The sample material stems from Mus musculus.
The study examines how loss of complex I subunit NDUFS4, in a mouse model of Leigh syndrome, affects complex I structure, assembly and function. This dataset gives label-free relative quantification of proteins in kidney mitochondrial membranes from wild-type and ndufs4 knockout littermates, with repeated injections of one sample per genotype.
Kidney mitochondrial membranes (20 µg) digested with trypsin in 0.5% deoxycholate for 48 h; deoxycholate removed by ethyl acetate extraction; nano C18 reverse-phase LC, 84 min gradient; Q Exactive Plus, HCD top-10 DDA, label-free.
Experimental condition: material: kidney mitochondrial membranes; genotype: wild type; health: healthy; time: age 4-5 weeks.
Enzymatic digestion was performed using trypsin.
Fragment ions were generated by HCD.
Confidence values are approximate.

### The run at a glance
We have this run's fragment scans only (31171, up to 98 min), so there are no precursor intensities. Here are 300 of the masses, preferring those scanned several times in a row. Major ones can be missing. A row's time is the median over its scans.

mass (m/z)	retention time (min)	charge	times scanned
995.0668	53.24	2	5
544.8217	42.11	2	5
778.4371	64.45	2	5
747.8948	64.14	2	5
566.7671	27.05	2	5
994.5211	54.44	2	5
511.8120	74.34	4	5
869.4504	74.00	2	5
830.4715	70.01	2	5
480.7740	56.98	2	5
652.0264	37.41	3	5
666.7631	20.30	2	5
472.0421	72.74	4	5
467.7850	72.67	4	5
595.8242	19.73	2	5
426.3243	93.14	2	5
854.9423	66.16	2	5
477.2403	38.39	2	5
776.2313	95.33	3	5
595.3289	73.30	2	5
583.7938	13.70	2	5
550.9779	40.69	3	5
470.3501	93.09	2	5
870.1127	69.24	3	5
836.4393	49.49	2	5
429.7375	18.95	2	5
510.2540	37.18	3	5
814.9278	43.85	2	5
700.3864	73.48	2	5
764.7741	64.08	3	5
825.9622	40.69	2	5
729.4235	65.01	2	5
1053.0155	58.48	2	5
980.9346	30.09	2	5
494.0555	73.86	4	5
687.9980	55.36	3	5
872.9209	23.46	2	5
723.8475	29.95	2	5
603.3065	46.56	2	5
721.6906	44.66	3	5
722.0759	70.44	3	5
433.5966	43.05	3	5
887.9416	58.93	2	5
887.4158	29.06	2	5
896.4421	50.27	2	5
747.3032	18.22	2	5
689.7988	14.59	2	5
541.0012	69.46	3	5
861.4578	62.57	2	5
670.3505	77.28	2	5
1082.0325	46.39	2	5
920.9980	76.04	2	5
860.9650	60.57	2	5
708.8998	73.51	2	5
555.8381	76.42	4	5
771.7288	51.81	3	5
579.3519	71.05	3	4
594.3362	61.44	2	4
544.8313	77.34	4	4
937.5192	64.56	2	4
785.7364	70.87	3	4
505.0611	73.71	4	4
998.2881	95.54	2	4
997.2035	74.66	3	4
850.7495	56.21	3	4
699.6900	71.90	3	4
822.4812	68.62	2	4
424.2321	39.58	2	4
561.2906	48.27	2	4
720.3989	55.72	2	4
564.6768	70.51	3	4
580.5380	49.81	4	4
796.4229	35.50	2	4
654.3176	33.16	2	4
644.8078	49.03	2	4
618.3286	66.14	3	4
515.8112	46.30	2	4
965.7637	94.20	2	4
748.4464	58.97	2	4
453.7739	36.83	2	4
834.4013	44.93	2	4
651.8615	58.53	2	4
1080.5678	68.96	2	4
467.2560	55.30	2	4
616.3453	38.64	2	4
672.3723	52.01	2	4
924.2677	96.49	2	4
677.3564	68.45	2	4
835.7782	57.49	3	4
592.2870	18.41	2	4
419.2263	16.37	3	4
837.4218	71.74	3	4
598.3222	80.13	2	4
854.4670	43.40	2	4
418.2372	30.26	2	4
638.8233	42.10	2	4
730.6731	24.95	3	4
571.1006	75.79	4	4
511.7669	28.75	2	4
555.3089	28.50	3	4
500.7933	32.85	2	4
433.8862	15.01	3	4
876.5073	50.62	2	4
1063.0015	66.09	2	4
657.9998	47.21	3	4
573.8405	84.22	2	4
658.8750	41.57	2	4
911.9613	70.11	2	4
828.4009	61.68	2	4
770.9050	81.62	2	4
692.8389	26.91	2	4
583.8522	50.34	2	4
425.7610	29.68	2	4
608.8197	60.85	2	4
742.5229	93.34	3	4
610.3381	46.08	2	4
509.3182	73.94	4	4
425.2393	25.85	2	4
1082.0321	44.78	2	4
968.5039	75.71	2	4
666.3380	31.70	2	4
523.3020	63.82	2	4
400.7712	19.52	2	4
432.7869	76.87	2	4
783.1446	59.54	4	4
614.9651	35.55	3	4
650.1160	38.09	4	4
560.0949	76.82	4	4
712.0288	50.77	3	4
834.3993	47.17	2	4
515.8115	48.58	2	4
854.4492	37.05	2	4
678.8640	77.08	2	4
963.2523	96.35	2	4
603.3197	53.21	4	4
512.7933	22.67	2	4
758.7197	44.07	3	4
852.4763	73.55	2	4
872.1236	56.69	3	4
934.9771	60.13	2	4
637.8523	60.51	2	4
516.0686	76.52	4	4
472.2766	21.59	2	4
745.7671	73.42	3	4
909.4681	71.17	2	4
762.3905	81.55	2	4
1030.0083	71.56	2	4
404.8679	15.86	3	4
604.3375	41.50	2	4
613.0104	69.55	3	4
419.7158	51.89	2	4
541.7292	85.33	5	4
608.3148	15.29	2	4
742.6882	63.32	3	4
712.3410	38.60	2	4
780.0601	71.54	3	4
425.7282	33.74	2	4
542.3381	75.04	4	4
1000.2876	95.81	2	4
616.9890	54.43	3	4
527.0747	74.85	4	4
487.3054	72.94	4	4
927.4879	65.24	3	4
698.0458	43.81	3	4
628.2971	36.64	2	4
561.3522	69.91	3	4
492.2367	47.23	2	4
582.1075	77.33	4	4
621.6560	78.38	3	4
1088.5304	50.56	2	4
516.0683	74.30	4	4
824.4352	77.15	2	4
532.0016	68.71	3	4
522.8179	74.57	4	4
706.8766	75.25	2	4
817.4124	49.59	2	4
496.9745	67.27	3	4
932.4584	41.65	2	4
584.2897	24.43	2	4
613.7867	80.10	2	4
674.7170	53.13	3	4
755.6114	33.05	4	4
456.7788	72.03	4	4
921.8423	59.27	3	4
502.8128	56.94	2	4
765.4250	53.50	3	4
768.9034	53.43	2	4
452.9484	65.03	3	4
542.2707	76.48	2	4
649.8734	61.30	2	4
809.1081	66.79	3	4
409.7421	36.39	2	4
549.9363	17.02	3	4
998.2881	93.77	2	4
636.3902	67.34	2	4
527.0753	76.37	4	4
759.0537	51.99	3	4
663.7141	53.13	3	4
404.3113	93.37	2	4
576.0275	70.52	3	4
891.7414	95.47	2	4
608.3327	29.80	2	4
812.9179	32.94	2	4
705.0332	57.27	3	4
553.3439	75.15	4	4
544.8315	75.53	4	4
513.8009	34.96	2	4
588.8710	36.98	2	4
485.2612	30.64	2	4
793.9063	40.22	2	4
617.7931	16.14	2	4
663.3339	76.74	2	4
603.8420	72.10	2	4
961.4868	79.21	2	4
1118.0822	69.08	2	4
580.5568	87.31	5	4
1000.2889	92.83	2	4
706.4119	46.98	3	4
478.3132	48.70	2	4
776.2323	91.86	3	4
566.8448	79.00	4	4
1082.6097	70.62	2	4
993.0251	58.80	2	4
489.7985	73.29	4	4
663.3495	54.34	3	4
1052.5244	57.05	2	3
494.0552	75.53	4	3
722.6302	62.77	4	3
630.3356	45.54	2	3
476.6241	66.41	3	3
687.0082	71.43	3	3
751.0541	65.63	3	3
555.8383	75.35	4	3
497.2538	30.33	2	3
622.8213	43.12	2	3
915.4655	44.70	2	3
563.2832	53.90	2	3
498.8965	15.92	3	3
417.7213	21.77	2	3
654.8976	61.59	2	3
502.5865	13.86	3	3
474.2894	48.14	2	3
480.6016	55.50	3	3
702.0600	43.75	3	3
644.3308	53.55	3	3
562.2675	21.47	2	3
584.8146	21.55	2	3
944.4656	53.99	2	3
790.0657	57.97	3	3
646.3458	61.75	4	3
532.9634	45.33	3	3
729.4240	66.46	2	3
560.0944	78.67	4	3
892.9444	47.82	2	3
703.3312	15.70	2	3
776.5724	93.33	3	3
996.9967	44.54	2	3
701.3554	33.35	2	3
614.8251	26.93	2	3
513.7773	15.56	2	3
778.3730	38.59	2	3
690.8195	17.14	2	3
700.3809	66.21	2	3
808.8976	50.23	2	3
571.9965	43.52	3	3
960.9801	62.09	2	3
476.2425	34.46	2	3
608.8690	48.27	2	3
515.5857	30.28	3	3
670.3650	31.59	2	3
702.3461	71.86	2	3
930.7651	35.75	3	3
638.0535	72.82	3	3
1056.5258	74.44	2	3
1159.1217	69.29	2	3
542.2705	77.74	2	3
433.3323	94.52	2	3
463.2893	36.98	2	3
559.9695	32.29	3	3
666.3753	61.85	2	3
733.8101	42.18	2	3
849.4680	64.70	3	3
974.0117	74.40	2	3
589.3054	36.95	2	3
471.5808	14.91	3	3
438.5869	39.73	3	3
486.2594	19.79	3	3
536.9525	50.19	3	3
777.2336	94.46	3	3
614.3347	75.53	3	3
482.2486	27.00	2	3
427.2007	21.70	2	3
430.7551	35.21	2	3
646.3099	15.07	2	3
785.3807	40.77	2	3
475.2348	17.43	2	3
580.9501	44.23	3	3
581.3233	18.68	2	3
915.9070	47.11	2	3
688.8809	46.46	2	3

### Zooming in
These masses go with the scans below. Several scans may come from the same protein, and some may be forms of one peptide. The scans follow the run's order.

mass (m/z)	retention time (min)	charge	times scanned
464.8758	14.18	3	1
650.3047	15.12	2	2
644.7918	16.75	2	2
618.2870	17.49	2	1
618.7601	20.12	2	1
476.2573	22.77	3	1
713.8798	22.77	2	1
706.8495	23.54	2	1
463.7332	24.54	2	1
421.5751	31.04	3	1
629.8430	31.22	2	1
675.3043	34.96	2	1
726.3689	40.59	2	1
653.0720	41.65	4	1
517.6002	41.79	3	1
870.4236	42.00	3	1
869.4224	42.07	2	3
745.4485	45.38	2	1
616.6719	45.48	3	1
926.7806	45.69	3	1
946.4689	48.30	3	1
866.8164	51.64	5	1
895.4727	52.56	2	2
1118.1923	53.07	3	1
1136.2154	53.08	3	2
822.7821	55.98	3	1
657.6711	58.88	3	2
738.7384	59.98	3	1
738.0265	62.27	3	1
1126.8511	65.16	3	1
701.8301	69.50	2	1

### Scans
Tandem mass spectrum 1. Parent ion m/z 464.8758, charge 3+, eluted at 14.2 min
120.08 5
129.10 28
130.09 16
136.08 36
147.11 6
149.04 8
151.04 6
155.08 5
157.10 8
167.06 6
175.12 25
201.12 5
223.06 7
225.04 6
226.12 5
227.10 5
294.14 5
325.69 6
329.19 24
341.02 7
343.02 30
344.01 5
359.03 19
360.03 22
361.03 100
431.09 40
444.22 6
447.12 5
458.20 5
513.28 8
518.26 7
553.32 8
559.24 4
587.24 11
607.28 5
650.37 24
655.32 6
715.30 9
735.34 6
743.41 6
What each peak is:
| m/z | ion |
|---|---|
| 175.12 | y1 |
| 329.19 | y3 |
| 444.22 | y4 |
| 607.28 | y5 |
| 735.34 | y7 |
| 458.20 | b4 |
| 587.24 | b5 |
| 715.30 | b7 |
| 559.24 | a5 |
| 136.08 | immonium Y |
Sequence: RDGEEAGAYDGPR
Est. probability: 0.99
Source protein: Protein disulfide-isomerase A3 (Pdia3, P27773)

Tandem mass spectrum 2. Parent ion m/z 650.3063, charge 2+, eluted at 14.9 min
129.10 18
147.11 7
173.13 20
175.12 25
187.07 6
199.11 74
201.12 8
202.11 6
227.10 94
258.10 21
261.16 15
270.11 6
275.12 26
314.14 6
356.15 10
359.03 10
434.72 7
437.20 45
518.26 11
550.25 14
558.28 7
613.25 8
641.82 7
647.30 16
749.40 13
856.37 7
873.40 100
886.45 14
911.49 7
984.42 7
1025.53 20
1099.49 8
What each peak is:
| m/z | ion |
|---|---|
| 147.11 | y1 |
| 261.16 | y2 |
| 518.26 | y5 |
| 647.30 | y6 |
| 873.40 | y8 |
| 437.20 | y8²⁺ |
| 1099.49 | y10 |
| 550.25 | y10²⁺ |
| 201.12 | b2 |
| 129.10 | y1-H2O |
| 856.37 | y8-NH3 |
| 984.42 | y9-H2O |
| 173.13 | a2 |
| 187.07 | internal-EG |
| 199.11 | internal-PE-CO |
| 227.10 | internal-PE |
| 314.14 | internal-SPE |
| 356.15 | internal-EPE |
| 613.25 | internal-PEEGAE |
Sequence: LSPEPEEGAENK
Est. probability: 0.99
Source protein: Cadherin-16 (Cdh16, O88338)

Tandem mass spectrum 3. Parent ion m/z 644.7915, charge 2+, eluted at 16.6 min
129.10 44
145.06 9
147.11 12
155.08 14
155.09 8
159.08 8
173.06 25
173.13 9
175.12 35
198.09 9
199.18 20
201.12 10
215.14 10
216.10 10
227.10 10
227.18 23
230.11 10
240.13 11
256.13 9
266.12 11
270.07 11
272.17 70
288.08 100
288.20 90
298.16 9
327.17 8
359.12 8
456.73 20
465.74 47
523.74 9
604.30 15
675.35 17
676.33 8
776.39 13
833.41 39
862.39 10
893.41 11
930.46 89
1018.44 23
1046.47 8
What each peak is:
| m/z | ion |
|---|---|
| 175.12 | y1 |
| 288.20 | y2 |
| 604.30 | y5 |
| 675.35 | y6 |
| 776.39 | y7 |
| 833.41 | y8 |
| 930.46 | y9 |
| 465.74 | y9²⁺ |
| 173.06 | b2 |
| 288.08 | b3 |
| 359.12 | b4 |
| 456.73 | y9-H2O²⁺ |
| 270.07 | b3-H2O |
| 145.06 | a2 |
| 155.08 | internal-PG |
| 159.08 | internal-GT |
| 230.11 | internal-GTA |
| 256.13 | internal-PGT |
| 327.17 | internal-APGT |
Sequence: DGDAPGTANSDLR
Est. probability: 0.99
Source protein: Cadherin-16 (Cdh16, O88338)

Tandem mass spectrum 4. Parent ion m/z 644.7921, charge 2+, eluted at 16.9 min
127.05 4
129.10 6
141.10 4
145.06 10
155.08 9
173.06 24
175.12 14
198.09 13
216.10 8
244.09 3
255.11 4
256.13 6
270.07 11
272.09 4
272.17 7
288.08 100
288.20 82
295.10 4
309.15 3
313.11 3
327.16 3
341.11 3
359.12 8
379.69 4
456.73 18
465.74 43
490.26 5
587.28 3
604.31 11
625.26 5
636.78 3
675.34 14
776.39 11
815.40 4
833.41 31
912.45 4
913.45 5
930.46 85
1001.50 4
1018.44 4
The same precursor as scan 3 and at about the same time. Recurring here: that scan's y1, y2, y5, y6, y7, y8, y9 and y9²⁺.
What each peak is:
| m/z | ion |
|---|---|
| 175.12 | y1 |
| 288.20 | y2 |
| 490.26 | y4 |
| 604.31 | y5 |
| 675.34 | y6 |
| 776.39 | y7 |
| 833.41 | y8 |
| 930.46 | y9 |
| 465.74 | y9²⁺ |
| 1001.50 | y10 |
| 587.28 | y12²⁺ |
| 173.06 | b2 |
| 288.08 | b3 |
| 359.12 | b4 |
| 379.69 | y7-H2O²⁺ |
| 815.40 | y8-H2O |
| 912.45 | y9-H2O |
| 456.73 | y9-H2O²⁺ |
| 270.07 | b3-H2O |
| 341.11 | b4-H2O |
| 145.06 | a2 |
| 155.08 | internal-PG |
| 244.09 | internal-GDA |
| 256.13 | internal-PGT |
| 327.16 | internal-APGT |
Sequence: DGDAPGTANSDLR
Est. probability: 0.99
Source protein: Cadherin-16 (Cdh16, O88338)

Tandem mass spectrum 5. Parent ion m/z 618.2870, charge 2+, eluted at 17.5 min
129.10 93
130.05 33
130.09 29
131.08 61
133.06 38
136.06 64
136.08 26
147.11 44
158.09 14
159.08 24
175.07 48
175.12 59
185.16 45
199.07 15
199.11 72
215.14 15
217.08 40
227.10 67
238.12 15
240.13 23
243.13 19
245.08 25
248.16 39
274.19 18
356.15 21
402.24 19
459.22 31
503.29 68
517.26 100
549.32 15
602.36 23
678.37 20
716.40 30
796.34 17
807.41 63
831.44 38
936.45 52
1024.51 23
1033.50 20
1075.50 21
What each peak is:
| m/z | ion |
|---|---|
| 147.11 | y1 |
| 248.16 | y2 |
| 549.32 | y5 |
| 678.37 | y6 |
| 807.41 | y7 |
| 936.45 | y8 |
| 1033.50 | y9 |
| 517.26 | y9²⁺ |
| 129.10 | y1-H2O |
| 130.09 | y1-NH3 |
| 175.07 | a2 |
| 356.15 | internal-PEE |
Sequence: DSPEEESTLTK
Est. probability: 0.99
Source protein: Hypoxia up-regulated protein 1 (Hyou1, Q9JKR6)

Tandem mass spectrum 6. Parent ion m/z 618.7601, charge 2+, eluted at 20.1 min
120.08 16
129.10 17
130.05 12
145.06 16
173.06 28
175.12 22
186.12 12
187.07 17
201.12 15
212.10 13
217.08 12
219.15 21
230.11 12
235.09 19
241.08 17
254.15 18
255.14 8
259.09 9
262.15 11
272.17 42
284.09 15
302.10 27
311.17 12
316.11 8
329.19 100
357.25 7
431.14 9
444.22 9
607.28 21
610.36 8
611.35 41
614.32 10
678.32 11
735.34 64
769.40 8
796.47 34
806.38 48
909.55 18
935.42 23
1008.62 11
Relative to scan 1, this peptide measures about 156.10 Da lighter. The peaks in common include scan 1's y1, y3, y4, y5 and y7. Shifted by that mass: that scan's b4 to 302.10 (b3 here), b5 to 431.14 (b4 here).
What each peak is:
| m/z | ion |
|---|---|
| 175.12 | y1 |
| 272.17 | y2 |
| 329.19 | y3 |
| 444.22 | y4 |
| 607.28 | y5 |
| 678.32 | y6 |
| 735.34 | y7 |
| 806.38 | y8 |
| 935.42 | y9 |
| 173.06 | b2 |
| 302.10 | b3 |
| 431.14 | b4 |
| 255.14 | y2-NH3 |
| 284.09 | b3-H2O |
| 145.06 | a2 |
| 187.07 | internal-GE |
| 241.08 | internal-EE-H2O |
| 259.09 | internal-EE |
| 316.11 | internal-GEE |
Sequence: DGEEAGAYDGPR
Est. probability: 0.99
Source protein: Protein disulfide-isomerase A3 (Pdia3, P27773)

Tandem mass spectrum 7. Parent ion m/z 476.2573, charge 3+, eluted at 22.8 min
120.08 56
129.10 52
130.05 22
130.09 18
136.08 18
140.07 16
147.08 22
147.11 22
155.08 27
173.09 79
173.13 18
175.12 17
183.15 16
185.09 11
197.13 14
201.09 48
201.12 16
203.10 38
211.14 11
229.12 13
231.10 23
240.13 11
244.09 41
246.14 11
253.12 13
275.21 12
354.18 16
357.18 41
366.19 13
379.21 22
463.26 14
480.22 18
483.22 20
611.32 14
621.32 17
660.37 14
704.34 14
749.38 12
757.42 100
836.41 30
What each peak is:
| m/z | ion |
|---|---|
| 147.11 | y1 |
| 275.21 | y2 |
| 660.37 | y6 |
| 757.42 | y7 |
| 379.21 | y7²⁺ |
| 201.09 | b2 |
| 129.10 | y1-H2O |
| 130.09 | y1-NH3 |
| 749.38 | b7-H2O |
| 173.09 | a2 |
| 354.18 | internal-PGAQ |
| 357.18 | internal-LDQ |
| 483.22 | internal-PGAQE |
| 611.32 | internal-PGAQEK |
Sequence: AELDQLPGAQEKK
Est. probability: 0.90
Source protein: Broad substrate specificity ATP-binding cassette transporter ABCG2 (Abcg2, Q7TMS5)

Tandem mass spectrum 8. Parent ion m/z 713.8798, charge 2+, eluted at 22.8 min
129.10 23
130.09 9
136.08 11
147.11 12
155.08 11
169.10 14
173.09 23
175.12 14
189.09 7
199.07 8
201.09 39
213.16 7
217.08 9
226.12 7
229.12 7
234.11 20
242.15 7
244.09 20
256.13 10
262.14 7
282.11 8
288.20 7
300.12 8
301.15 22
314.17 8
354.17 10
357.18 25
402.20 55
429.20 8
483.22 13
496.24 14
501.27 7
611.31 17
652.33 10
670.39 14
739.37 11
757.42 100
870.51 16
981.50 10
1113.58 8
Same neutral mass as scan 7, at another charge and at about the same time. Shared peaks include scan 7's b2, y1 and y7.
What each peak is:
| m/z | ion |
|---|---|
| 147.11 | y1 |
| 757.42 | y7 |
| 870.51 | y8 |
| 1113.58 | y10 |
| 201.09 | b2 |
| 314.17 | b3 |
| 429.20 | b4 |
| 129.10 | y1-H2O |
| 130.09 | y1-NH3 |
| 652.33 | b6-H2O |
| 173.09 | a2 |
| 226.12 | internal-PGA |
| 354.17 | internal-PGAQ |
| 357.18 | internal-LDQ |
| 483.22 | internal-PGAQE |
| 611.31 | internal-PGAQEK |
Sequence: AELDQLPGAQEKK
Est. probability: 0.99
Source protein: Broad substrate specificity ATP-binding cassette transporter ABCG2 (Abcg2, Q7TMS5)

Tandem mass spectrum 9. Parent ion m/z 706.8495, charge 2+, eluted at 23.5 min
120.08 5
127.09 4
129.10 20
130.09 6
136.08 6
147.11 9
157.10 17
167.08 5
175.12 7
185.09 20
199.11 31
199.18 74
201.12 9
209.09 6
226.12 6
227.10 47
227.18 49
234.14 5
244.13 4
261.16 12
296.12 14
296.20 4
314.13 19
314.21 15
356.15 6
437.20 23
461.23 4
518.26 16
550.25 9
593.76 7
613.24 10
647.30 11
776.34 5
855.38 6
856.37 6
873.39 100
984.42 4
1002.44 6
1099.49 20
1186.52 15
Relative to scan 2, this peptide measures about 113.09 Da heavier. Recurring here: scan 2's y1, y2, y5, y6, y8, y8²⁺, y10 and y10²⁺. Moved by the same mass: that scan's b2 to 314.21 (b3 here).
What each peak is:
| m/z | ion |
|---|---|
| 147.11 | y1 |
| 261.16 | y2 |
| 461.23 | y4 |
| 518.26 | y5 |
| 647.30 | y6 |
| 776.34 | y7 |
| 873.39 | y8 |
| 437.20 | y8²⁺ |
| 1002.44 | y9 |
| 1099.49 | y10 |
| 550.25 | y10²⁺ |
| 1186.52 | y11 |
| 593.76 | y11²⁺ |
| 227.18 | b2 |
| 314.21 | b3 |
| 129.10 | y1-H2O |
| 130.09 | y1-NH3 |
| 244.13 | y2-NH3 |
| 855.38 | y8-H2O |
| 856.37 | y8-NH3 |
| 984.42 | y9-H2O |
| 296.20 | b3-H2O |
| 199.18 | a2 |
| 157.10 | internal-SP-CO |
| 167.08 | internal-SP-H2O |
| 185.09 | internal-SP |
| 199.11 | internal-PE-CO |
| 201.12 | internal-LS |
| 209.09 | internal-PE-H2O |
| 227.10 | internal-PE |
| 296.12 | internal-SPE-H2O |
| 314.13 | internal-SPE |
| 356.15 | internal-EPE |
| 613.24 | internal-PEEGAE |
Sequence: LLSPEPEEGAENK
Est. probability: 0.99
Source protein: Cadherin-16 (Cdh16, O88338)

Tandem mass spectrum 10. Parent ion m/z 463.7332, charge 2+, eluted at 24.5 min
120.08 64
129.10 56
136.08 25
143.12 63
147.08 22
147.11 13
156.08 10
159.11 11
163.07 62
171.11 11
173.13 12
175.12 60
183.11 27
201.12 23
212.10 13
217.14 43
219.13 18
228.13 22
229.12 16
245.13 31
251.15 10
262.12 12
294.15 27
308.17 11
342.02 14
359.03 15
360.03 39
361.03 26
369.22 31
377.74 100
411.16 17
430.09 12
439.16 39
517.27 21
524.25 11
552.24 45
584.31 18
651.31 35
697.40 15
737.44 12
What each peak is:
| m/z | ion |
|---|---|
| 163.07 | y2 |
| 439.16 | b4 |
| 552.24 | b5 |
| 651.31 | b6 |
| 411.16 | a4 |
| 524.25 | a5 |
Sequence: DEGHIVLSG
Est. probability: 0.98
Source protein: Cadherin-16 (Cdh16, O88338)

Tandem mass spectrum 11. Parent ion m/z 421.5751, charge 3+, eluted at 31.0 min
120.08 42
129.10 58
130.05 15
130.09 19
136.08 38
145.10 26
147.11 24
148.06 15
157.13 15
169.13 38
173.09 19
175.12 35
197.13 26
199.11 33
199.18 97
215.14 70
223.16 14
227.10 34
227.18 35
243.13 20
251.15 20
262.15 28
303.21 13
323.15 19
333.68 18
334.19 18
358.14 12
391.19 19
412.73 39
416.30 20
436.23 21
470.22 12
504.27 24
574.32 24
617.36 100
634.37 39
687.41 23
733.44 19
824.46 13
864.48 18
What each peak is:
| m/z | ion |
|---|---|
| 147.11 | y1 |
| 574.32 | y5 |
| 687.41 | y6 |
| 824.46 | y7 |
| 412.73 | y7²⁺ |
| 243.13 | b2 |
| 129.10 | y1-H2O |
| 130.09 | y1-NH3 |
| 215.14 | a2 |
| 334.19 | internal-PVH |
Sequence: LEPVHLAENLK
Est. probability: 0.99
Source protein: Cadherin-16 (Cdh16, O88338)

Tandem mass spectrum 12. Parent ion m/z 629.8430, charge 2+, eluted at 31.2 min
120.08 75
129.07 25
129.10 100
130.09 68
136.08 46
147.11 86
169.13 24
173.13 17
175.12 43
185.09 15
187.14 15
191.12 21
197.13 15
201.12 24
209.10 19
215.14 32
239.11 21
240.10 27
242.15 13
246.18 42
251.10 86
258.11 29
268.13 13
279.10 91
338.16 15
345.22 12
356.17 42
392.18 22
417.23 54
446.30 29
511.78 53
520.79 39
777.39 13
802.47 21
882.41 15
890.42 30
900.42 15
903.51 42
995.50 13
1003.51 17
What each peak is:
| m/z | ion |
|---|---|
| 147.11 | y1 |
| 246.18 | y2 |
| 446.30 | y4 |
| 802.47 | y7 |
| 903.51 | y8 |
| 520.79 | y9²⁺ |
| 356.17 | b3 |
| 900.42 | b8 |
| 129.10 | y1-H2O |
| 130.09 | y1-NH3 |
| 511.78 | y9-H2O²⁺ |
| 338.16 | b3-H2O |
| 882.41 | b8-H2O |
| 995.50 | b9-H2O |
| 191.12 | a2 |
| 173.13 | internal-SL-CO |
| 201.12 | internal-SL |
| 209.10 | internal-AH |
| 239.11 | internal-HT |
| 120.08 | immonium F |
Sequence: FAHTNIESLVK
Est. probability: 0.99
Source protein: Protein disulfide-isomerase A3 (Pdia3, P27773)

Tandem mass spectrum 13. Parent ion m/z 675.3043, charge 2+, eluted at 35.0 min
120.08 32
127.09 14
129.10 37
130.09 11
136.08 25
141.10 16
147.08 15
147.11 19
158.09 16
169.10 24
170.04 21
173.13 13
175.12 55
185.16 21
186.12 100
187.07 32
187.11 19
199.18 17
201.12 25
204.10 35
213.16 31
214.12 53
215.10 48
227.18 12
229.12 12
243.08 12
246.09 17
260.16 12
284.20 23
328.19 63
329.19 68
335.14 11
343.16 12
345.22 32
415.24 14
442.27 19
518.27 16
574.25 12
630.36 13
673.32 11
What each peak is:
| m/z | ion |
|---|---|
| 204.10 | y2 |
| 335.14 | y3 |
| 214.12 | b2 |
| 574.25 | b6 |
| 673.32 | b7 |
| 187.07 | y2-NH3 |
| 186.12 | a2 |
| 343.16 | internal-NVE |
Sequence: NVSTGDVNVEMNA
Est. probability: 0.90
Source protein: Keratin, type I cytoskeletal 10 (KRT10, P13645, Homo sapiens) (or a close relative), a common contaminant

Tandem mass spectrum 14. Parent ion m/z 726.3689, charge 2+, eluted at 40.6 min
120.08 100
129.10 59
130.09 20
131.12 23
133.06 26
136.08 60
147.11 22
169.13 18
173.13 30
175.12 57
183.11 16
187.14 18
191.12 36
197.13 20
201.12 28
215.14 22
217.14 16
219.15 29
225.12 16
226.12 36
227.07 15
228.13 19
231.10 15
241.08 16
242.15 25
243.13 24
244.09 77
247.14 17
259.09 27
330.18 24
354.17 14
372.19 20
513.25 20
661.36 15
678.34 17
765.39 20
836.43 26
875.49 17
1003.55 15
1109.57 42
What each peak is:
| m/z | ion |
|---|---|
| 175.12 | y1 |
| 1109.57 | y9 |
| 244.09 | b2 |
| 227.07 | b2-NH3 |
| 120.08 | immonium F |
| 136.08 | immonium Y |
Sequence: DQVPQFSQAIYR
Est. probability: 0.40
Source protein: Cadherin-16 (Cdh16, O88338), if the peptide is right

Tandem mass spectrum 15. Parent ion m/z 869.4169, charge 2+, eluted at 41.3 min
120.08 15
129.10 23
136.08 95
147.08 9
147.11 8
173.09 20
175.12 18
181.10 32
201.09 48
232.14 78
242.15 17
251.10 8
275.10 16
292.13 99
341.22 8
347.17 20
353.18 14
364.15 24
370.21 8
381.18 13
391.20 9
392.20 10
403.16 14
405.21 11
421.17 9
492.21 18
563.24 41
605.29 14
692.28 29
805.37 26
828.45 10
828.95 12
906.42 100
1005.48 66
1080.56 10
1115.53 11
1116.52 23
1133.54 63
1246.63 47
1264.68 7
What each peak is:
| m/z | ion |
|---|---|
| 175.12 | y1 |
| 232.14 | y2 |
| 347.17 | y3 |
| 563.24 | y5 |
| 692.28 | y6 |
| 805.37 | y7 |
| 906.42 | y8 |
| 1005.48 | y9 |
| 1133.54 | y10 |
| 1246.63 | y11 |
| 201.09 | b2 |
| 364.15 | b3 |
| 492.21 | b4 |
| 605.29 | b5 |
| 1115.53 | y10-H2O |
| 1116.52 | y10-NH3 |
| 173.09 | a2 |
| 242.15 | internal-QL |
| 292.13 | internal-YQ |
| 341.22 | internal-LQV |
| 370.21 | internal-QLQ |
| 403.16 | internal-EYQ-H2O |
| 405.21 | internal-YQL |
| 421.17 | internal-EYQ |
| 136.08 | immonium Y |
Sequence: AEYQLQVTLESEDGR
Est. probability: 0.99
Source protein: Cadherin-16 (Cdh16, O88338)

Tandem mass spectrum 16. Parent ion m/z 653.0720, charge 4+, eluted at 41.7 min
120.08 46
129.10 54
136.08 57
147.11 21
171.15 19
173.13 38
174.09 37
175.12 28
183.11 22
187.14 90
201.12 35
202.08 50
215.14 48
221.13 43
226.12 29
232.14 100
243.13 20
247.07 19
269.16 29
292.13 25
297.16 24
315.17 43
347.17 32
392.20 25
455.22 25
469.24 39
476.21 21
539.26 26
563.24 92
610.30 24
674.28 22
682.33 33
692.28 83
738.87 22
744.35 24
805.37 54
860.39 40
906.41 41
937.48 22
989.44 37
Against scan 15, the neutral mass is about 871.44 Da heavier. Shared peaks include that scan's y1, y2, y3, y5, y6, y7 and y8.
What each peak is:
| m/z | ion |
|---|---|
| 175.12 | y1 |
| 232.14 | y2 |
| 347.17 | y3 |
| 174.09 | y3²⁺ |
| 476.21 | y4 |
| 563.24 | y5 |
| 692.28 | y6 |
| 805.37 | y7 |
| 906.41 | y8 |
| 215.14 | b2 |
| 744.35 | b6 |
| 315.17 | b8³⁺ |
| 682.33 | b11²⁺ |
| 455.22 | b11³⁺ |
| 738.87 | b12²⁺ |
| 674.28 | y6-H2O |
| 469.24 | b4-NH3 |
| 187.14 | a2 |
| 173.13 | internal-VT-CO |
| 183.11 | internal-VT-H2O |
| 201.12 | internal-VT |
| 243.13 | internal-LE |
| 292.13 | internal-YQ |
| 136.08 | immonium Y |
Sequence: TLDREEKAEYQLQVTLESEDGR
Est. probability: 0.99
Source protein: Cadherin-16 (Cdh16, O88338)

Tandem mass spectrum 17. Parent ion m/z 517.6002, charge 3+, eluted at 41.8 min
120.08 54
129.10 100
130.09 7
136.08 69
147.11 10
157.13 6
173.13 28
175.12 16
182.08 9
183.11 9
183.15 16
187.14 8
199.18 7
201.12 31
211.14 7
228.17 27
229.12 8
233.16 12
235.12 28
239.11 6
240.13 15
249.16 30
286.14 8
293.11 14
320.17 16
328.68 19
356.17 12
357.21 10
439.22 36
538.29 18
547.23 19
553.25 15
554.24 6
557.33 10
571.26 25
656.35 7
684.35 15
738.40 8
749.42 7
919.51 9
Against scan 12, this peptide measures about 292.11 Da heavier. Recurring here: scan 12's b3. Moved by the same mass: that scan's y1 to 439.22 (y3 here), y2 to 538.29 (y4 here), y4 to 738.40 (y6 here).
What each peak is:
| m/z | ion |
|---|---|
| 182.08 | y1 |
| 439.22 | y3 |
| 538.29 | y4 |
| 738.40 | y6 |
| 356.17 | b3 |
| 571.26 | b5 |
| 286.14 | b5²⁺ |
| 684.35 | b6 |
| 293.11 | y2-H2O |
| 553.25 | b5-H2O |
| 656.35 | a6 |
| 357.21 | internal-VKE |
| 120.08 | immonium F |
| 136.08 | immonium Y |
Sequence: FAHTNIESLVKEY
Est. probability: 0.99
Source protein: Protein disulfide-isomerase A3 (Pdia3, P27773)

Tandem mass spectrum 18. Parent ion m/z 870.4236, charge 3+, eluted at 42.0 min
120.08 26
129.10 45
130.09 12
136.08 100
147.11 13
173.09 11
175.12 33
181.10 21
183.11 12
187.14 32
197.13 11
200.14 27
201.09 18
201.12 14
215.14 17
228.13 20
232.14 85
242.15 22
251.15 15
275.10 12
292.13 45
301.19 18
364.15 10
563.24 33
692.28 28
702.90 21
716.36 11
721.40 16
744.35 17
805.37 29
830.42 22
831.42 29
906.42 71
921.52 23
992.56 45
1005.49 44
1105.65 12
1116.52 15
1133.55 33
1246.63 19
Same neutral mass as scan 16, in a different charge state and at about the same time. Recurring here: scan 16's b2, b6, y1, y2, y5, y6, y7 and y8.
What each peak is:
| m/z | ion |
|---|---|
| 175.12 | y1 |
| 232.14 | y2 |
| 563.24 | y5 |
| 692.28 | y6 |
| 805.37 | y7 |
| 906.42 | y8 |
| 1005.49 | y9 |
| 1133.55 | y10 |
| 1246.63 | y11 |
| 215.14 | b2 |
| 744.35 | b6 |
| 1116.52 | y10-NH3 |
| 197.13 | b2-H2O |
| 187.14 | a2 |
| 716.36 | a6 |
| 173.09 | internal-AE-CO |
| 183.11 | internal-VT-H2O |
| 200.14 | internal-KA |
| 201.09 | internal-AE |
| 201.12 | internal-VT |
| 228.13 | internal-QV |
| 242.15 | internal-QL |
| 292.13 | internal-YQ |
| 364.15 | internal-AEY |
| 136.08 | immonium Y |
Sequence: TLDREEKAEYQLQVTLESEDGR
Est. probability: 0.90
Source protein: Cadherin-16 (Cdh16, O88338)

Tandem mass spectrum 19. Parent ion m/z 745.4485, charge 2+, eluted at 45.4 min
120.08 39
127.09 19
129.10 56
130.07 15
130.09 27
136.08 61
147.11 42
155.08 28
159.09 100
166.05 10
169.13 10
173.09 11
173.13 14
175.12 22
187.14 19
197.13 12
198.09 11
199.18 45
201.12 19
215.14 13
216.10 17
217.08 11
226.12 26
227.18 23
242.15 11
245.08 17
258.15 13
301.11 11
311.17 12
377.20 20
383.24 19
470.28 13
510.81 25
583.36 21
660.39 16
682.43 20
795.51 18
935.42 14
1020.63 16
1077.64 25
What each peak is:
| m/z | ion |
|---|---|
| 147.11 | y1 |
| 383.24 | y3 |
| 583.36 | y5 |
| 682.43 | y6 |
| 795.51 | y7 |
| 1020.63 | y9 |
| 510.81 | y9²⁺ |
| 1077.64 | y10 |
| 227.18 | b2 |
| 470.28 | b4 |
| 129.10 | y1-H2O |
| 130.09 | y1-NH3 |
| 199.18 | a2 |
| 127.09 | internal-GP-CO |
| 155.08 | internal-GP |
| 173.13 | internal-VT-CO |
| 201.12 | internal-VT |
| 226.12 | internal-PQ |
| 242.15 | internal-QL |
| 159.09 | immonium W |
Sequence: ILWGPQLVTVHVK
Est. probability: 0.99
Source protein: Cadherin-16 (Cdh16, O88338)

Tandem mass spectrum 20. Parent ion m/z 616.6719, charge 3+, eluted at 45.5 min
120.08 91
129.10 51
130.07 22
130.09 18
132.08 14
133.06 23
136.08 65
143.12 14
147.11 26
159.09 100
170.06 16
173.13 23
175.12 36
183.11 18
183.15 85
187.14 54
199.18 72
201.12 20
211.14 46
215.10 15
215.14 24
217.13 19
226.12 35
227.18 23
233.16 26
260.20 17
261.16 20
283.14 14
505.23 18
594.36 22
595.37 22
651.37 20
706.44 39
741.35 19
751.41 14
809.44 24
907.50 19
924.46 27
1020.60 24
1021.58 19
Relative to scan 19, this peptide measures about 358.11 Da heavier. Recurring here: scan 19's b2. Moved by the same mass: that scan's y1 to 505.23 (y4 here), y3 to 741.35 (y6 here).
What each peak is:
| m/z | ion |
|---|---|
| 133.06 | y1 |
| 505.23 | y4 |
| 741.35 | y6 |
| 227.18 | b2 |
| 199.18 | a2 |
| 283.14 | internal-GPQ |
| 159.09 | immonium W |
Sequence: ILWGPQLVTVHVKDEN
Est. probability: 0.65
Source protein: Cadherin-16 (Cdh16, O88338), if the peptide is right

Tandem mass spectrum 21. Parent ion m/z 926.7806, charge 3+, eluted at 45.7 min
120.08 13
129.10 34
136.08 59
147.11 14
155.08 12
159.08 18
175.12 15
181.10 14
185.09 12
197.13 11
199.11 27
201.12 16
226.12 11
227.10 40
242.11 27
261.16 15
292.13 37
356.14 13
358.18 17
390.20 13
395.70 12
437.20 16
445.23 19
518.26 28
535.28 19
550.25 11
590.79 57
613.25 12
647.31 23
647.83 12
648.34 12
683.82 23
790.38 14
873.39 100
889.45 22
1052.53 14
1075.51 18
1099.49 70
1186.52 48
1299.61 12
Compared with scan 9, this peptide measures about 1365.64 Da heavier. The peaks in common include that scan's y1, y2, y5, y8, y8²⁺, y10, y10²⁺ and y11.
What each peak is:
| m/z | ion |
|---|---|
| 147.11 | y1 |
| 261.16 | y2 |
| 518.26 | y5 |
| 873.39 | y8 |
| 437.20 | y8²⁺ |
| 1099.49 | y10 |
| 550.25 | y10²⁺ |
| 1186.52 | y11 |
| 1299.61 | y12 |
| 1075.51 | b11 |
| 683.82 | b13²⁺ |
| 129.10 | y1-H2O |
| 159.08 | a2 |
| 155.08 | internal-PG |
| 185.09 | internal-SP |
| 199.11 | internal-PE-CO |
| 201.12 | internal-LS |
| 226.12 | internal-APG |
| 227.10 | internal-PE |
| 242.11 | internal-PGS |
| 292.13 | internal-YQ |
| 356.14 | internal-EPE |
| 613.25 | internal-PEEGAE |
| 136.08 | immonium Y |
Sequence: DAPGSPNSHIVYQLLSPEPEEGAENK
Est. probability: 0.90
Source protein: Cadherin-16 (Cdh16, O88338)

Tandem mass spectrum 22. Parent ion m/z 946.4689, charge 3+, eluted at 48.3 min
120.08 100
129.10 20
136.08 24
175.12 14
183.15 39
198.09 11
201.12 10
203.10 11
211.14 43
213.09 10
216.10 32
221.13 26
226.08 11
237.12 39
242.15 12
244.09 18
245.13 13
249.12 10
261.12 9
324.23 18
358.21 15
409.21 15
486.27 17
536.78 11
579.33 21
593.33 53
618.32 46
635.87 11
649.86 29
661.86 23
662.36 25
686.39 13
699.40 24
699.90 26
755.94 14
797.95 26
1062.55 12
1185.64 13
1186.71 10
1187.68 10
What each peak is:
| m/z | ion |
|---|---|
| 237.12 | y2 |
| 211.14 | b2 |
| 324.23 | b3 |
| 1185.64 | b11 |
| 593.33 | b11²⁺ |
| 649.86 | b12²⁺ |
| 699.40 | b13²⁺ |
| 755.94 | b14²⁺ |
| 183.15 | a2 |
| 198.09 | internal-NT-H2O |
| 201.12 | internal-LS |
| 216.10 | internal-NT |
| 221.13 | internal-TF-CO |
| 244.09 | internal-DQ |
| 249.12 | internal-TF |
| 120.08 | immonium F |
| 699.90 | b13²⁺ iso1 |
Sequence: LPLPLGRDEGHIVLSGDSNTADQNTFA
Est. probability: 0.90
Source protein: Cadherin-16 (Cdh16, O88338)

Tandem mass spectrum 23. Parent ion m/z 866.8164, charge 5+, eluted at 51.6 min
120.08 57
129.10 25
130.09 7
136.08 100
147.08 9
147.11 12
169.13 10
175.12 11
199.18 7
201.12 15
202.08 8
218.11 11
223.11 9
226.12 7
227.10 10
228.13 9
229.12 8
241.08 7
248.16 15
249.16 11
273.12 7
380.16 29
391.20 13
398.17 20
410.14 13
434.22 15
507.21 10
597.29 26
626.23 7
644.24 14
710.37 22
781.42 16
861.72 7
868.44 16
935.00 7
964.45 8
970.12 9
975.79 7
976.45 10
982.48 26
What each peak is:
| m/z | ion |
|---|---|
| 147.11 | y1 |
| 248.16 | y2 |
| 434.22 | y4 |
| 597.29 | y5 |
| 710.37 | y6 |
| 868.44 | y8 |
| 982.48 | y9 |
| 975.79 | b26³⁺ |
| 129.10 | y1-H2O |
| 130.09 | y1-NH3 |
| 241.08 | b2-H2O |
| 201.12 | internal-LS |
| 202.08 | internal-NS |
| 227.10 | internal-EP |
| 228.13 | internal-NL |
| 273.12 | internal-NSA |
| 391.20 | internal-YIN |
| 120.08 | immonium F |
| 136.08 | immonium Y |
Sequence: EEQDNEANKTEEPSKGEKPVIENLSEFYINSAIYGETK
Est. probability: 0.60
Source protein: Broad substrate specificity ATP-binding cassette transporter ABCG2 (Abcg2, Q7TMS5), if the peptide is right

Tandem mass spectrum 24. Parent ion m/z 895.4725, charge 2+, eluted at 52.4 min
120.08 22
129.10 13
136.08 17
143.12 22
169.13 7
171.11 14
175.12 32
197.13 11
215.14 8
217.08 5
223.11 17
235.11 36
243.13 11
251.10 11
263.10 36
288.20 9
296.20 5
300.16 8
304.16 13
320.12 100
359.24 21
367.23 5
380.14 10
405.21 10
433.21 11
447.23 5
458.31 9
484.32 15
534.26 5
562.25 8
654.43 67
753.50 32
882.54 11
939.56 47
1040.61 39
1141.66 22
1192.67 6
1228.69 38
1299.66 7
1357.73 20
What each peak is:
| m/z | ion |
|---|---|
| 175.12 | y1 |
| 288.20 | y2 |
| 359.24 | y3 |
| 458.31 | y4 |
| 654.43 | y6 |
| 753.50 | y7 |
| 882.54 | y8 |
| 939.56 | y9 |
| 1040.61 | y10 |
| 1141.66 | y11 |
| 1228.69 | y12 |
| 1357.73 | y13 |
| 263.10 | b2 |
| 320.12 | b3 |
| 433.21 | b4 |
| 562.25 | b5 |
| 235.11 | a2 |
| 405.21 | a4 |
| 534.26 | a5 |
| 143.12 | internal-GL-CO |
| 169.13 | internal-VP-CO |
| 171.11 | internal-GL |
| 197.13 | internal-VP |
| 215.14 | internal-LE-CO |
| 217.08 | internal-ES |
| 243.13 | internal-LE |
| 296.20 | internal-VPV |
| 300.16 | internal-GLE |
| 367.23 | internal-PVVA |
| 447.23 | internal-FGLE |
| 120.08 | immonium F |
Sequence: DFGLESTTGEVPVVAIR
Est. probability: 0.99
Source protein: Protein disulfide-isomerase A3 (Pdia3, P27773)

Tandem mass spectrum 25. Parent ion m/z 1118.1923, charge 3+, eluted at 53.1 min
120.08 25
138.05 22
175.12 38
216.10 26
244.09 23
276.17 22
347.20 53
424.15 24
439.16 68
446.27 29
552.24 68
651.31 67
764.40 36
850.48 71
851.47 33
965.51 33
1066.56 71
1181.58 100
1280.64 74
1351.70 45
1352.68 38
Against scan 10, this peptide measures about 2426.10 Da heavier. Recurring here: scan 10's b4, b5 and b6.
What each peak is:
| m/z | ion |
|---|---|
| 175.12 | y1 |
| 276.17 | y2 |
| 347.20 | y3 |
| 446.27 | y4 |
| 850.48 | y8 |
| 965.51 | y9 |
| 1066.56 | y10 |
| 1181.58 | y11 |
| 1280.64 | y12 |
| 1351.70 | y13 |
| 439.16 | b4 |
| 552.24 | b5 |
| 651.31 | b6 |
| 764.40 | b7 |
| 216.10 | internal-NT |
| 244.09 | internal-DQ |
| 120.08 | immonium F |
Sequence: DEGHIVLSGDSNTADQNTFAVDTDSGFLVATR
Est. probability: 0.90
Source protein: Cadherin-16 (Cdh16, O88338)

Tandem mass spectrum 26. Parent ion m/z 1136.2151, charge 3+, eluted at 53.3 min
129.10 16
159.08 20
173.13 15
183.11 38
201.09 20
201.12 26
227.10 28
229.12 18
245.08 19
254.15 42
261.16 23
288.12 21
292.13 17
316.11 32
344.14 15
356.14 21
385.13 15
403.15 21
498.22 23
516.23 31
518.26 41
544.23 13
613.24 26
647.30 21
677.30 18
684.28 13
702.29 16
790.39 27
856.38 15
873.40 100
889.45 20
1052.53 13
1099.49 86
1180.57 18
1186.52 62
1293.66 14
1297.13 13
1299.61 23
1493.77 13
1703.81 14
Relative to scan 21, the neutral mass is about 628.30 Da heavier. Shared peaks include that scan's y2, y5, y8, y10, y11 and y12. Moved by the same mass: that scan's b11 to 1703.81 (b17 here).
What each peak is:
| m/z | ion |
|---|---|
| 261.16 | y2 |
| 518.26 | y5 |
| 647.30 | y6 |
| 873.40 | y8 |
| 1099.49 | y10 |
| 1186.52 | y11 |
| 1299.61 | y12 |
| 201.12 | b2 |
| 516.23 | b5 |
| 1703.81 | b17 |
| 129.10 | y1-H2O |
| 856.38 | y8-NH3 |
| 183.11 | b2-H2O |
| 254.15 | b3-H2O |
| 498.22 | b5-H2O |
| 173.13 | a2 |
| 159.08 | internal-SA |
| 201.09 | internal-AE |
| 227.10 | internal-PE |
| 229.12 | internal-DL |
| 245.08 | internal-ED |
| 288.12 | internal-SAE |
| 292.13 | internal-YQ |
| 316.11 | internal-AED |
| 344.14 | internal-DLD |
| 356.14 | internal-EPE |
| 403.15 | internal-SAED |
| 613.24 | internal-PEEGAE |
Sequence: LSAEDLDAPGSPNSHIVYQLLSPEPEEGAENK
Est. probability: 0.90
Source protein: Cadherin-16 (Cdh16, O88338)

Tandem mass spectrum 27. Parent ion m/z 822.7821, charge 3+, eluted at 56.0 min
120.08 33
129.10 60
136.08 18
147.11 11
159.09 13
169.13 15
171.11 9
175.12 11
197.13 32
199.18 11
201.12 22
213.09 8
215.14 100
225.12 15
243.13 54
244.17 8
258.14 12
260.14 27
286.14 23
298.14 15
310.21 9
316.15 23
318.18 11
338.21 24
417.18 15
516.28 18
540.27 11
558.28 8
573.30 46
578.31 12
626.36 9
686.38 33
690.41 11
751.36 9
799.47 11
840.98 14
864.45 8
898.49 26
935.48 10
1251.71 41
What each peak is:
| m/z | ion |
|---|---|
| 147.11 | y1 |
| 318.18 | y4 |
| 516.28 | y6 |
| 573.30 | y7 |
| 686.38 | y8 |
| 799.47 | y9 |
| 1251.71 | y14 |
| 626.36 | y14²⁺ |
| 690.41 | y15²⁺ |
| 840.98 | y18²⁺ |
| 898.49 | y19²⁺ |
| 243.13 | b2 |
| 558.28 | b5 |
| 129.10 | y1-H2O |
| 225.12 | b2-H2O |
| 338.21 | b3-H2O |
| 540.27 | b5-H2O |
| 215.14 | a2 |
| 171.11 | internal-GI |
| 201.12 | internal-LS |
| 260.14 | internal-MK |
| 286.14 | internal-IN(+0.98)G |
| 298.14 | internal-LSD-H2O |
| 316.15 | internal-LSD |
| 417.18 | internal-N(+0.98)GIM |
Sequence: EILSDIN(+0.98)GIMKPGLNAILGPTGGGK
Est. probability: 0.98
Source protein: Broad substrate specificity ATP-binding cassette transporter ABCG2 (Abcg2, Q7TMS5)

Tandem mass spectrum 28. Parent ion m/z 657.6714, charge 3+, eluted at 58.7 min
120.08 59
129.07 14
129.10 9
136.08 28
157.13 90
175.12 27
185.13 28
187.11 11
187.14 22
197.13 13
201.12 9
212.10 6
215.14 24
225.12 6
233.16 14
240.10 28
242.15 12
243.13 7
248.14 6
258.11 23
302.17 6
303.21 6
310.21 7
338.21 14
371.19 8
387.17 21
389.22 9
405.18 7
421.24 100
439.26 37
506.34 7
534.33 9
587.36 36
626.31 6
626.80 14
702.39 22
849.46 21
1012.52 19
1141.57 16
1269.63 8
What each peak is:
| m/z | ion |
|---|---|
| 175.12 | y1 |
| 303.21 | y2 |
| 587.36 | y5 |
| 849.46 | y7 |
| 1012.52 | y8 |
| 1141.57 | y9 |
| 185.13 | b2 |
| 702.39 | b6 |
| 1269.63 | b10 |
| 626.31 | y10-H2O²⁺ |
| 626.80 | y10-NH3²⁺ |
| 157.13 | a2 |
| 215.14 | internal-LE-CO |
| 225.12 | internal-LE-H2O |
| 240.10 | internal-EQ-H2O |
| 242.15 | internal-LQ |
| 243.13 | internal-LE |
| 258.11 | internal-EQ |
| 371.19 | internal-LEQ |
| 387.17 | internal-EQF-H2O |
| 389.22 | internal-QFL |
| 405.18 | internal-EQF |
| 120.08 | immonium F |
| 136.08 | immonium Y |
Sequence: ALEQFLQEYFDGNLKR
Est. probability: 0.99
Source protein: Protein disulfide-isomerase A3 (Pdia3, P27773)

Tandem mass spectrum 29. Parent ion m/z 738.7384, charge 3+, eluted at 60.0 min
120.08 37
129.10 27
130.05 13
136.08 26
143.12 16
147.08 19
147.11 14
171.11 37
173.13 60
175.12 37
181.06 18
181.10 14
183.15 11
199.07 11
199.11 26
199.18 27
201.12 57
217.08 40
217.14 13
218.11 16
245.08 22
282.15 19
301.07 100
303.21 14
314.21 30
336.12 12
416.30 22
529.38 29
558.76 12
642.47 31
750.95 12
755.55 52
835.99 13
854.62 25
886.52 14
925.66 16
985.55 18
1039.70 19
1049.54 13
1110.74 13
What each peak is:
| m/z | ion |
|---|---|
| 175.12 | y1 |
| 303.21 | y2 |
| 416.30 | y3 |
| 529.38 | y4 |
| 642.47 | y5 |
| 755.55 | y6 |
| 854.62 | y7 |
| 925.66 | y8 |
| 1039.70 | y9 |
| 1110.74 | y10 |
| 750.95 | y14²⁺ |
| 835.99 | y16²⁺ |
| 886.52 | y17²⁺ |
| 245.08 | b2 |
| 217.08 | a2 |
Sequence: DEPTTGLDSSTANAVLLLLKR
Est. probability: 0.99
Source protein: Broad substrate specificity ATP-binding cassette transporter ABCG2 (Abcg2, Q7TMS5)

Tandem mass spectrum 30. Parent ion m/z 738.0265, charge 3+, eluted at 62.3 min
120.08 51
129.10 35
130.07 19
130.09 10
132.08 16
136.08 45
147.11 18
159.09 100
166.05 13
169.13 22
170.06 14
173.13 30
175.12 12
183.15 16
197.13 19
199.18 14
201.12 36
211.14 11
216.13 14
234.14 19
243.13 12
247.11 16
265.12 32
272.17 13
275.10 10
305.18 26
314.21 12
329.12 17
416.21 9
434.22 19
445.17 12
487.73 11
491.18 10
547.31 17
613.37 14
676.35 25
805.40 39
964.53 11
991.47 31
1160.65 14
What each peak is:
| m/z | ion |
|---|---|
| 147.11 | y1 |
| 234.14 | y2 |
| 305.18 | y3 |
| 434.22 | y4 |
| 547.31 | y5 |
| 676.35 | y6 |
| 805.40 | y7 |
| 991.47 | y8 |
| 129.10 | y1-H2O |
| 130.09 | y1-NH3 |
| 216.13 | y2-H2O |
| 416.21 | y4-H2O |
| 487.73 | y8-NH3²⁺ |
| 275.10 | b2-H2O |
| 491.18 | b4-H2O |
| 265.12 | a2 |
| 243.13 | internal-IE |
| 445.17 | internal-WEE |
| 136.08 | immonium Y |
| 159.09 | immonium W |
Sequence: EYDTSKIEAALWEEIEASK
Est. probability: 0.90
Source protein: Large ribosomal subunit protein bL19m (Mrpl19, Q9D338)

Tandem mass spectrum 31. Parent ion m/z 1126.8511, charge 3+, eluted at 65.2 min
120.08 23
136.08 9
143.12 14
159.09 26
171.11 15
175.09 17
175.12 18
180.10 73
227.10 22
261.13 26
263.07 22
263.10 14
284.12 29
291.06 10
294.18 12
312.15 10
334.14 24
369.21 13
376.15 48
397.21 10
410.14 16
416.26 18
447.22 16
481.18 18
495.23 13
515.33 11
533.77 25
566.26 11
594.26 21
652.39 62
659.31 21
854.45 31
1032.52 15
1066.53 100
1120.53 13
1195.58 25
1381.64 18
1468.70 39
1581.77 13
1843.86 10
What each peak is:
| m/z | ion |
|---|---|
| 175.12 | y1 |
| 416.26 | y3 |
| 515.33 | y4 |
| 652.39 | y5 |
| 854.45 | y7 |
| 1066.53 | y9 |
| 533.77 | y9²⁺ |
| 1195.58 | y10 |
| 1381.64 | y11 |
| 1468.70 | y12 |
| 1581.77 | y13 |
| 1843.86 | y15 |
| 1120.53 | y19²⁺ |
| 261.13 | b2 |
| 376.15 | b3 |
| 594.26 | b5 |
| 312.15 | b3-CH4SO |
| 566.26 | a5 |
| 143.12 | internal-GI-CO |
| 171.11 | internal-GI |
| 227.10 | internal-PE |
| 263.07 | internal-M(+15.99)D |
| 263.10 | internal-DF |
| 284.12 | internal-PEG |
| 334.14 | internal-DFA |
| 397.21 | internal-PEGI |
| 410.14 | internal-M(+15.99)DF |
| 447.22 | internal-DFAI |
| 481.18 | internal-M(+15.99)DFA |
| 659.31 | internal-PEGIFD |
| 120.08 | immonium F |
| 159.09 | immonium W |
Sequence: LM(+15.99)DFAIEEGDPEGIFDLSWEPDSDHVQLR with an M+2 precursor
Est. probability: 0.99
Source protein: Cadherin-16 (Cdh16, O88338)

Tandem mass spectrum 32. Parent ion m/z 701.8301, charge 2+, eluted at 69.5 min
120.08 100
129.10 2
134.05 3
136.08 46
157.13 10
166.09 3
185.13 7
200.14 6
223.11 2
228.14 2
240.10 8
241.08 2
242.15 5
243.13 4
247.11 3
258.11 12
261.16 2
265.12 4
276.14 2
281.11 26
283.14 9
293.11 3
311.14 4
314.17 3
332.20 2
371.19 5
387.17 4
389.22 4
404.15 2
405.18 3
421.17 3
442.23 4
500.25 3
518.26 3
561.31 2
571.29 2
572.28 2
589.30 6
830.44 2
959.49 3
What each peak is:
| m/z | ion |
|---|---|
| 134.05 | y1 |
| 281.11 | y2 |
| 185.13 | b2 |
| 314.17 | b3 |
| 442.23 | b4 |
| 589.30 | b5 |
| 830.44 | b7 |
| 959.49 | b8 |
| 571.29 | b5-H2O |
| 157.13 | a2 |
| 561.31 | a5 |
| 240.10 | internal-EQ-H2O |
| 242.15 | internal-LQ |
| 243.13 | internal-LE |
| 258.11 | internal-EQ |
| 261.16 | internal-FL |
| 265.12 | internal-EY-CO |
| 276.14 | internal-QF |
| 283.14 | internal-YF-CO |
| 293.11 | internal-EY |
| 311.14 | internal-YF |
| 371.19 | internal-LEQ |
| 387.17 | internal-EQF-H2O |
| 389.22 | internal-QFL |
| 405.18 | internal-EQF |
| 421.17 | internal-QEY |
| 518.26 | internal-LEQF |
| 120.08 | immonium F |
| 136.08 | immonium Y |
Sequence: ALEQFLQEYFD
Est. probability: 0.99
Source protein: Protein disulfide-isomerase A3 (Pdia3, P27773)

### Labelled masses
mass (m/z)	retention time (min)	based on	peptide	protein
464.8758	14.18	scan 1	RDGEEAGAYDGPR	Pdia3
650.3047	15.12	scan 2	LSPEPEEGAENK	Cdh16
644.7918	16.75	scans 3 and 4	DGDAPGTANSDLR	Cdh16
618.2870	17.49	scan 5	DSPEEESTLTK	Hyou1
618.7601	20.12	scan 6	DGEEAGAYDGPR	Pdia3
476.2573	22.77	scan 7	AELDQLPGAQEKK	Abcg2
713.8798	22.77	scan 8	AELDQLPGAQEKK	Abcg2
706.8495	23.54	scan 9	LLSPEPEEGAENK	Cdh16
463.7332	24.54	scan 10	DEGHIVLSG	Cdh16
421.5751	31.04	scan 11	LEPVHLAENLK	Cdh16
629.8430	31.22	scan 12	FAHTNIESLVK	Pdia3
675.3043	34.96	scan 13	NVSTGDVNVEMNA	KRT10 of Homo sapiens (or a close relative), a contaminant
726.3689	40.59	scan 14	DQVPQFSQAIYR (only a guess)	Cdh16, if the peptide is right
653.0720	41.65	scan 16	TLDREEKAEYQLQVTLESEDGR	Cdh16
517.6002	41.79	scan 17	FAHTNIESLVKEY	Pdia3
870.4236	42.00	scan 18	TLDREEKAEYQLQVTLESEDGR	Cdh16
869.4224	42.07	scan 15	AEYQLQVTLESEDGR	Cdh16
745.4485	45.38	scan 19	ILWGPQLVTVHVK	Cdh16
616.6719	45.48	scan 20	ILWGPQLVTVHVKDEN (uncertain)	Cdh16, if the peptide is right
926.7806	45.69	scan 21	DAPGSPNSHIVYQLLSPEPEEGAENK	Cdh16
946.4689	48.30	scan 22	LPLPLGRDEGHIVLSGDSNTADQNTFA	Cdh16
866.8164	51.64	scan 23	EEQDNEANKTEEPSKGEKPVIENLSEFYINSAIYGETK (uncertain)	Abcg2, if the peptide is right
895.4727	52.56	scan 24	DFGLESTTGEVPVVAIR	Pdia3
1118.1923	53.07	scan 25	DEGHIVLSGDSNTADQNTFAVDTDSGFLVATR	Cdh16
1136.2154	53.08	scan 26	LSAEDLDAPGSPNSHIVYQLLSPEPEEGAENK	Cdh16
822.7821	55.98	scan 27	EILSDIN(+0.98)GIMKPGLNAILGPTGGGK	Abcg2
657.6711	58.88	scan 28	ALEQFLQEYFDGNLKR	Pdia3
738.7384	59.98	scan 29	DEPTTGLDSSTANAVLLLLKR	Abcg2
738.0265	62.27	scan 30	EYDTSKIEAALWEEIEASK	Mrpl19
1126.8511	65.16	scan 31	LM(+15.99)DFAIEEGDPEGIFDLSWEPDSDHVQLR with an M+2 precursor	Cdh16
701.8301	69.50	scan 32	ALEQFLQEYFD	Pdia3

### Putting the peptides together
- Scans 1, 6, 12, 17, 24, 28 and 32: 7 peptides of Protein disulfide-isomerase A3 (Pdia3, P27773). These scans cover residues 107-119, 184-196, 313-329 and 348-363 of its 505 residues.
- Scans 2, 3, 4, 9, 10, 11, 15, 16, 18, 19, 21, 22, 25, 26 and 31: 13 peptides of Cadherin-16 (Cdh16, O88338). These scans cover residues 46-119, 154-166, 243-253, 360-391 and 487-515 of its 830 residues. Scans 14 and 20 may belong here too.
- Scans 7, 8, 27 and 29: 3 peptides of Broad substrate specificity ATP-binding cassette transporter ABCG2 (Abcg2, Q7TMS5). These scans cover residues 61-85, 209-229 and 347-359 of its 657 residues. Scan 23 may belong here too.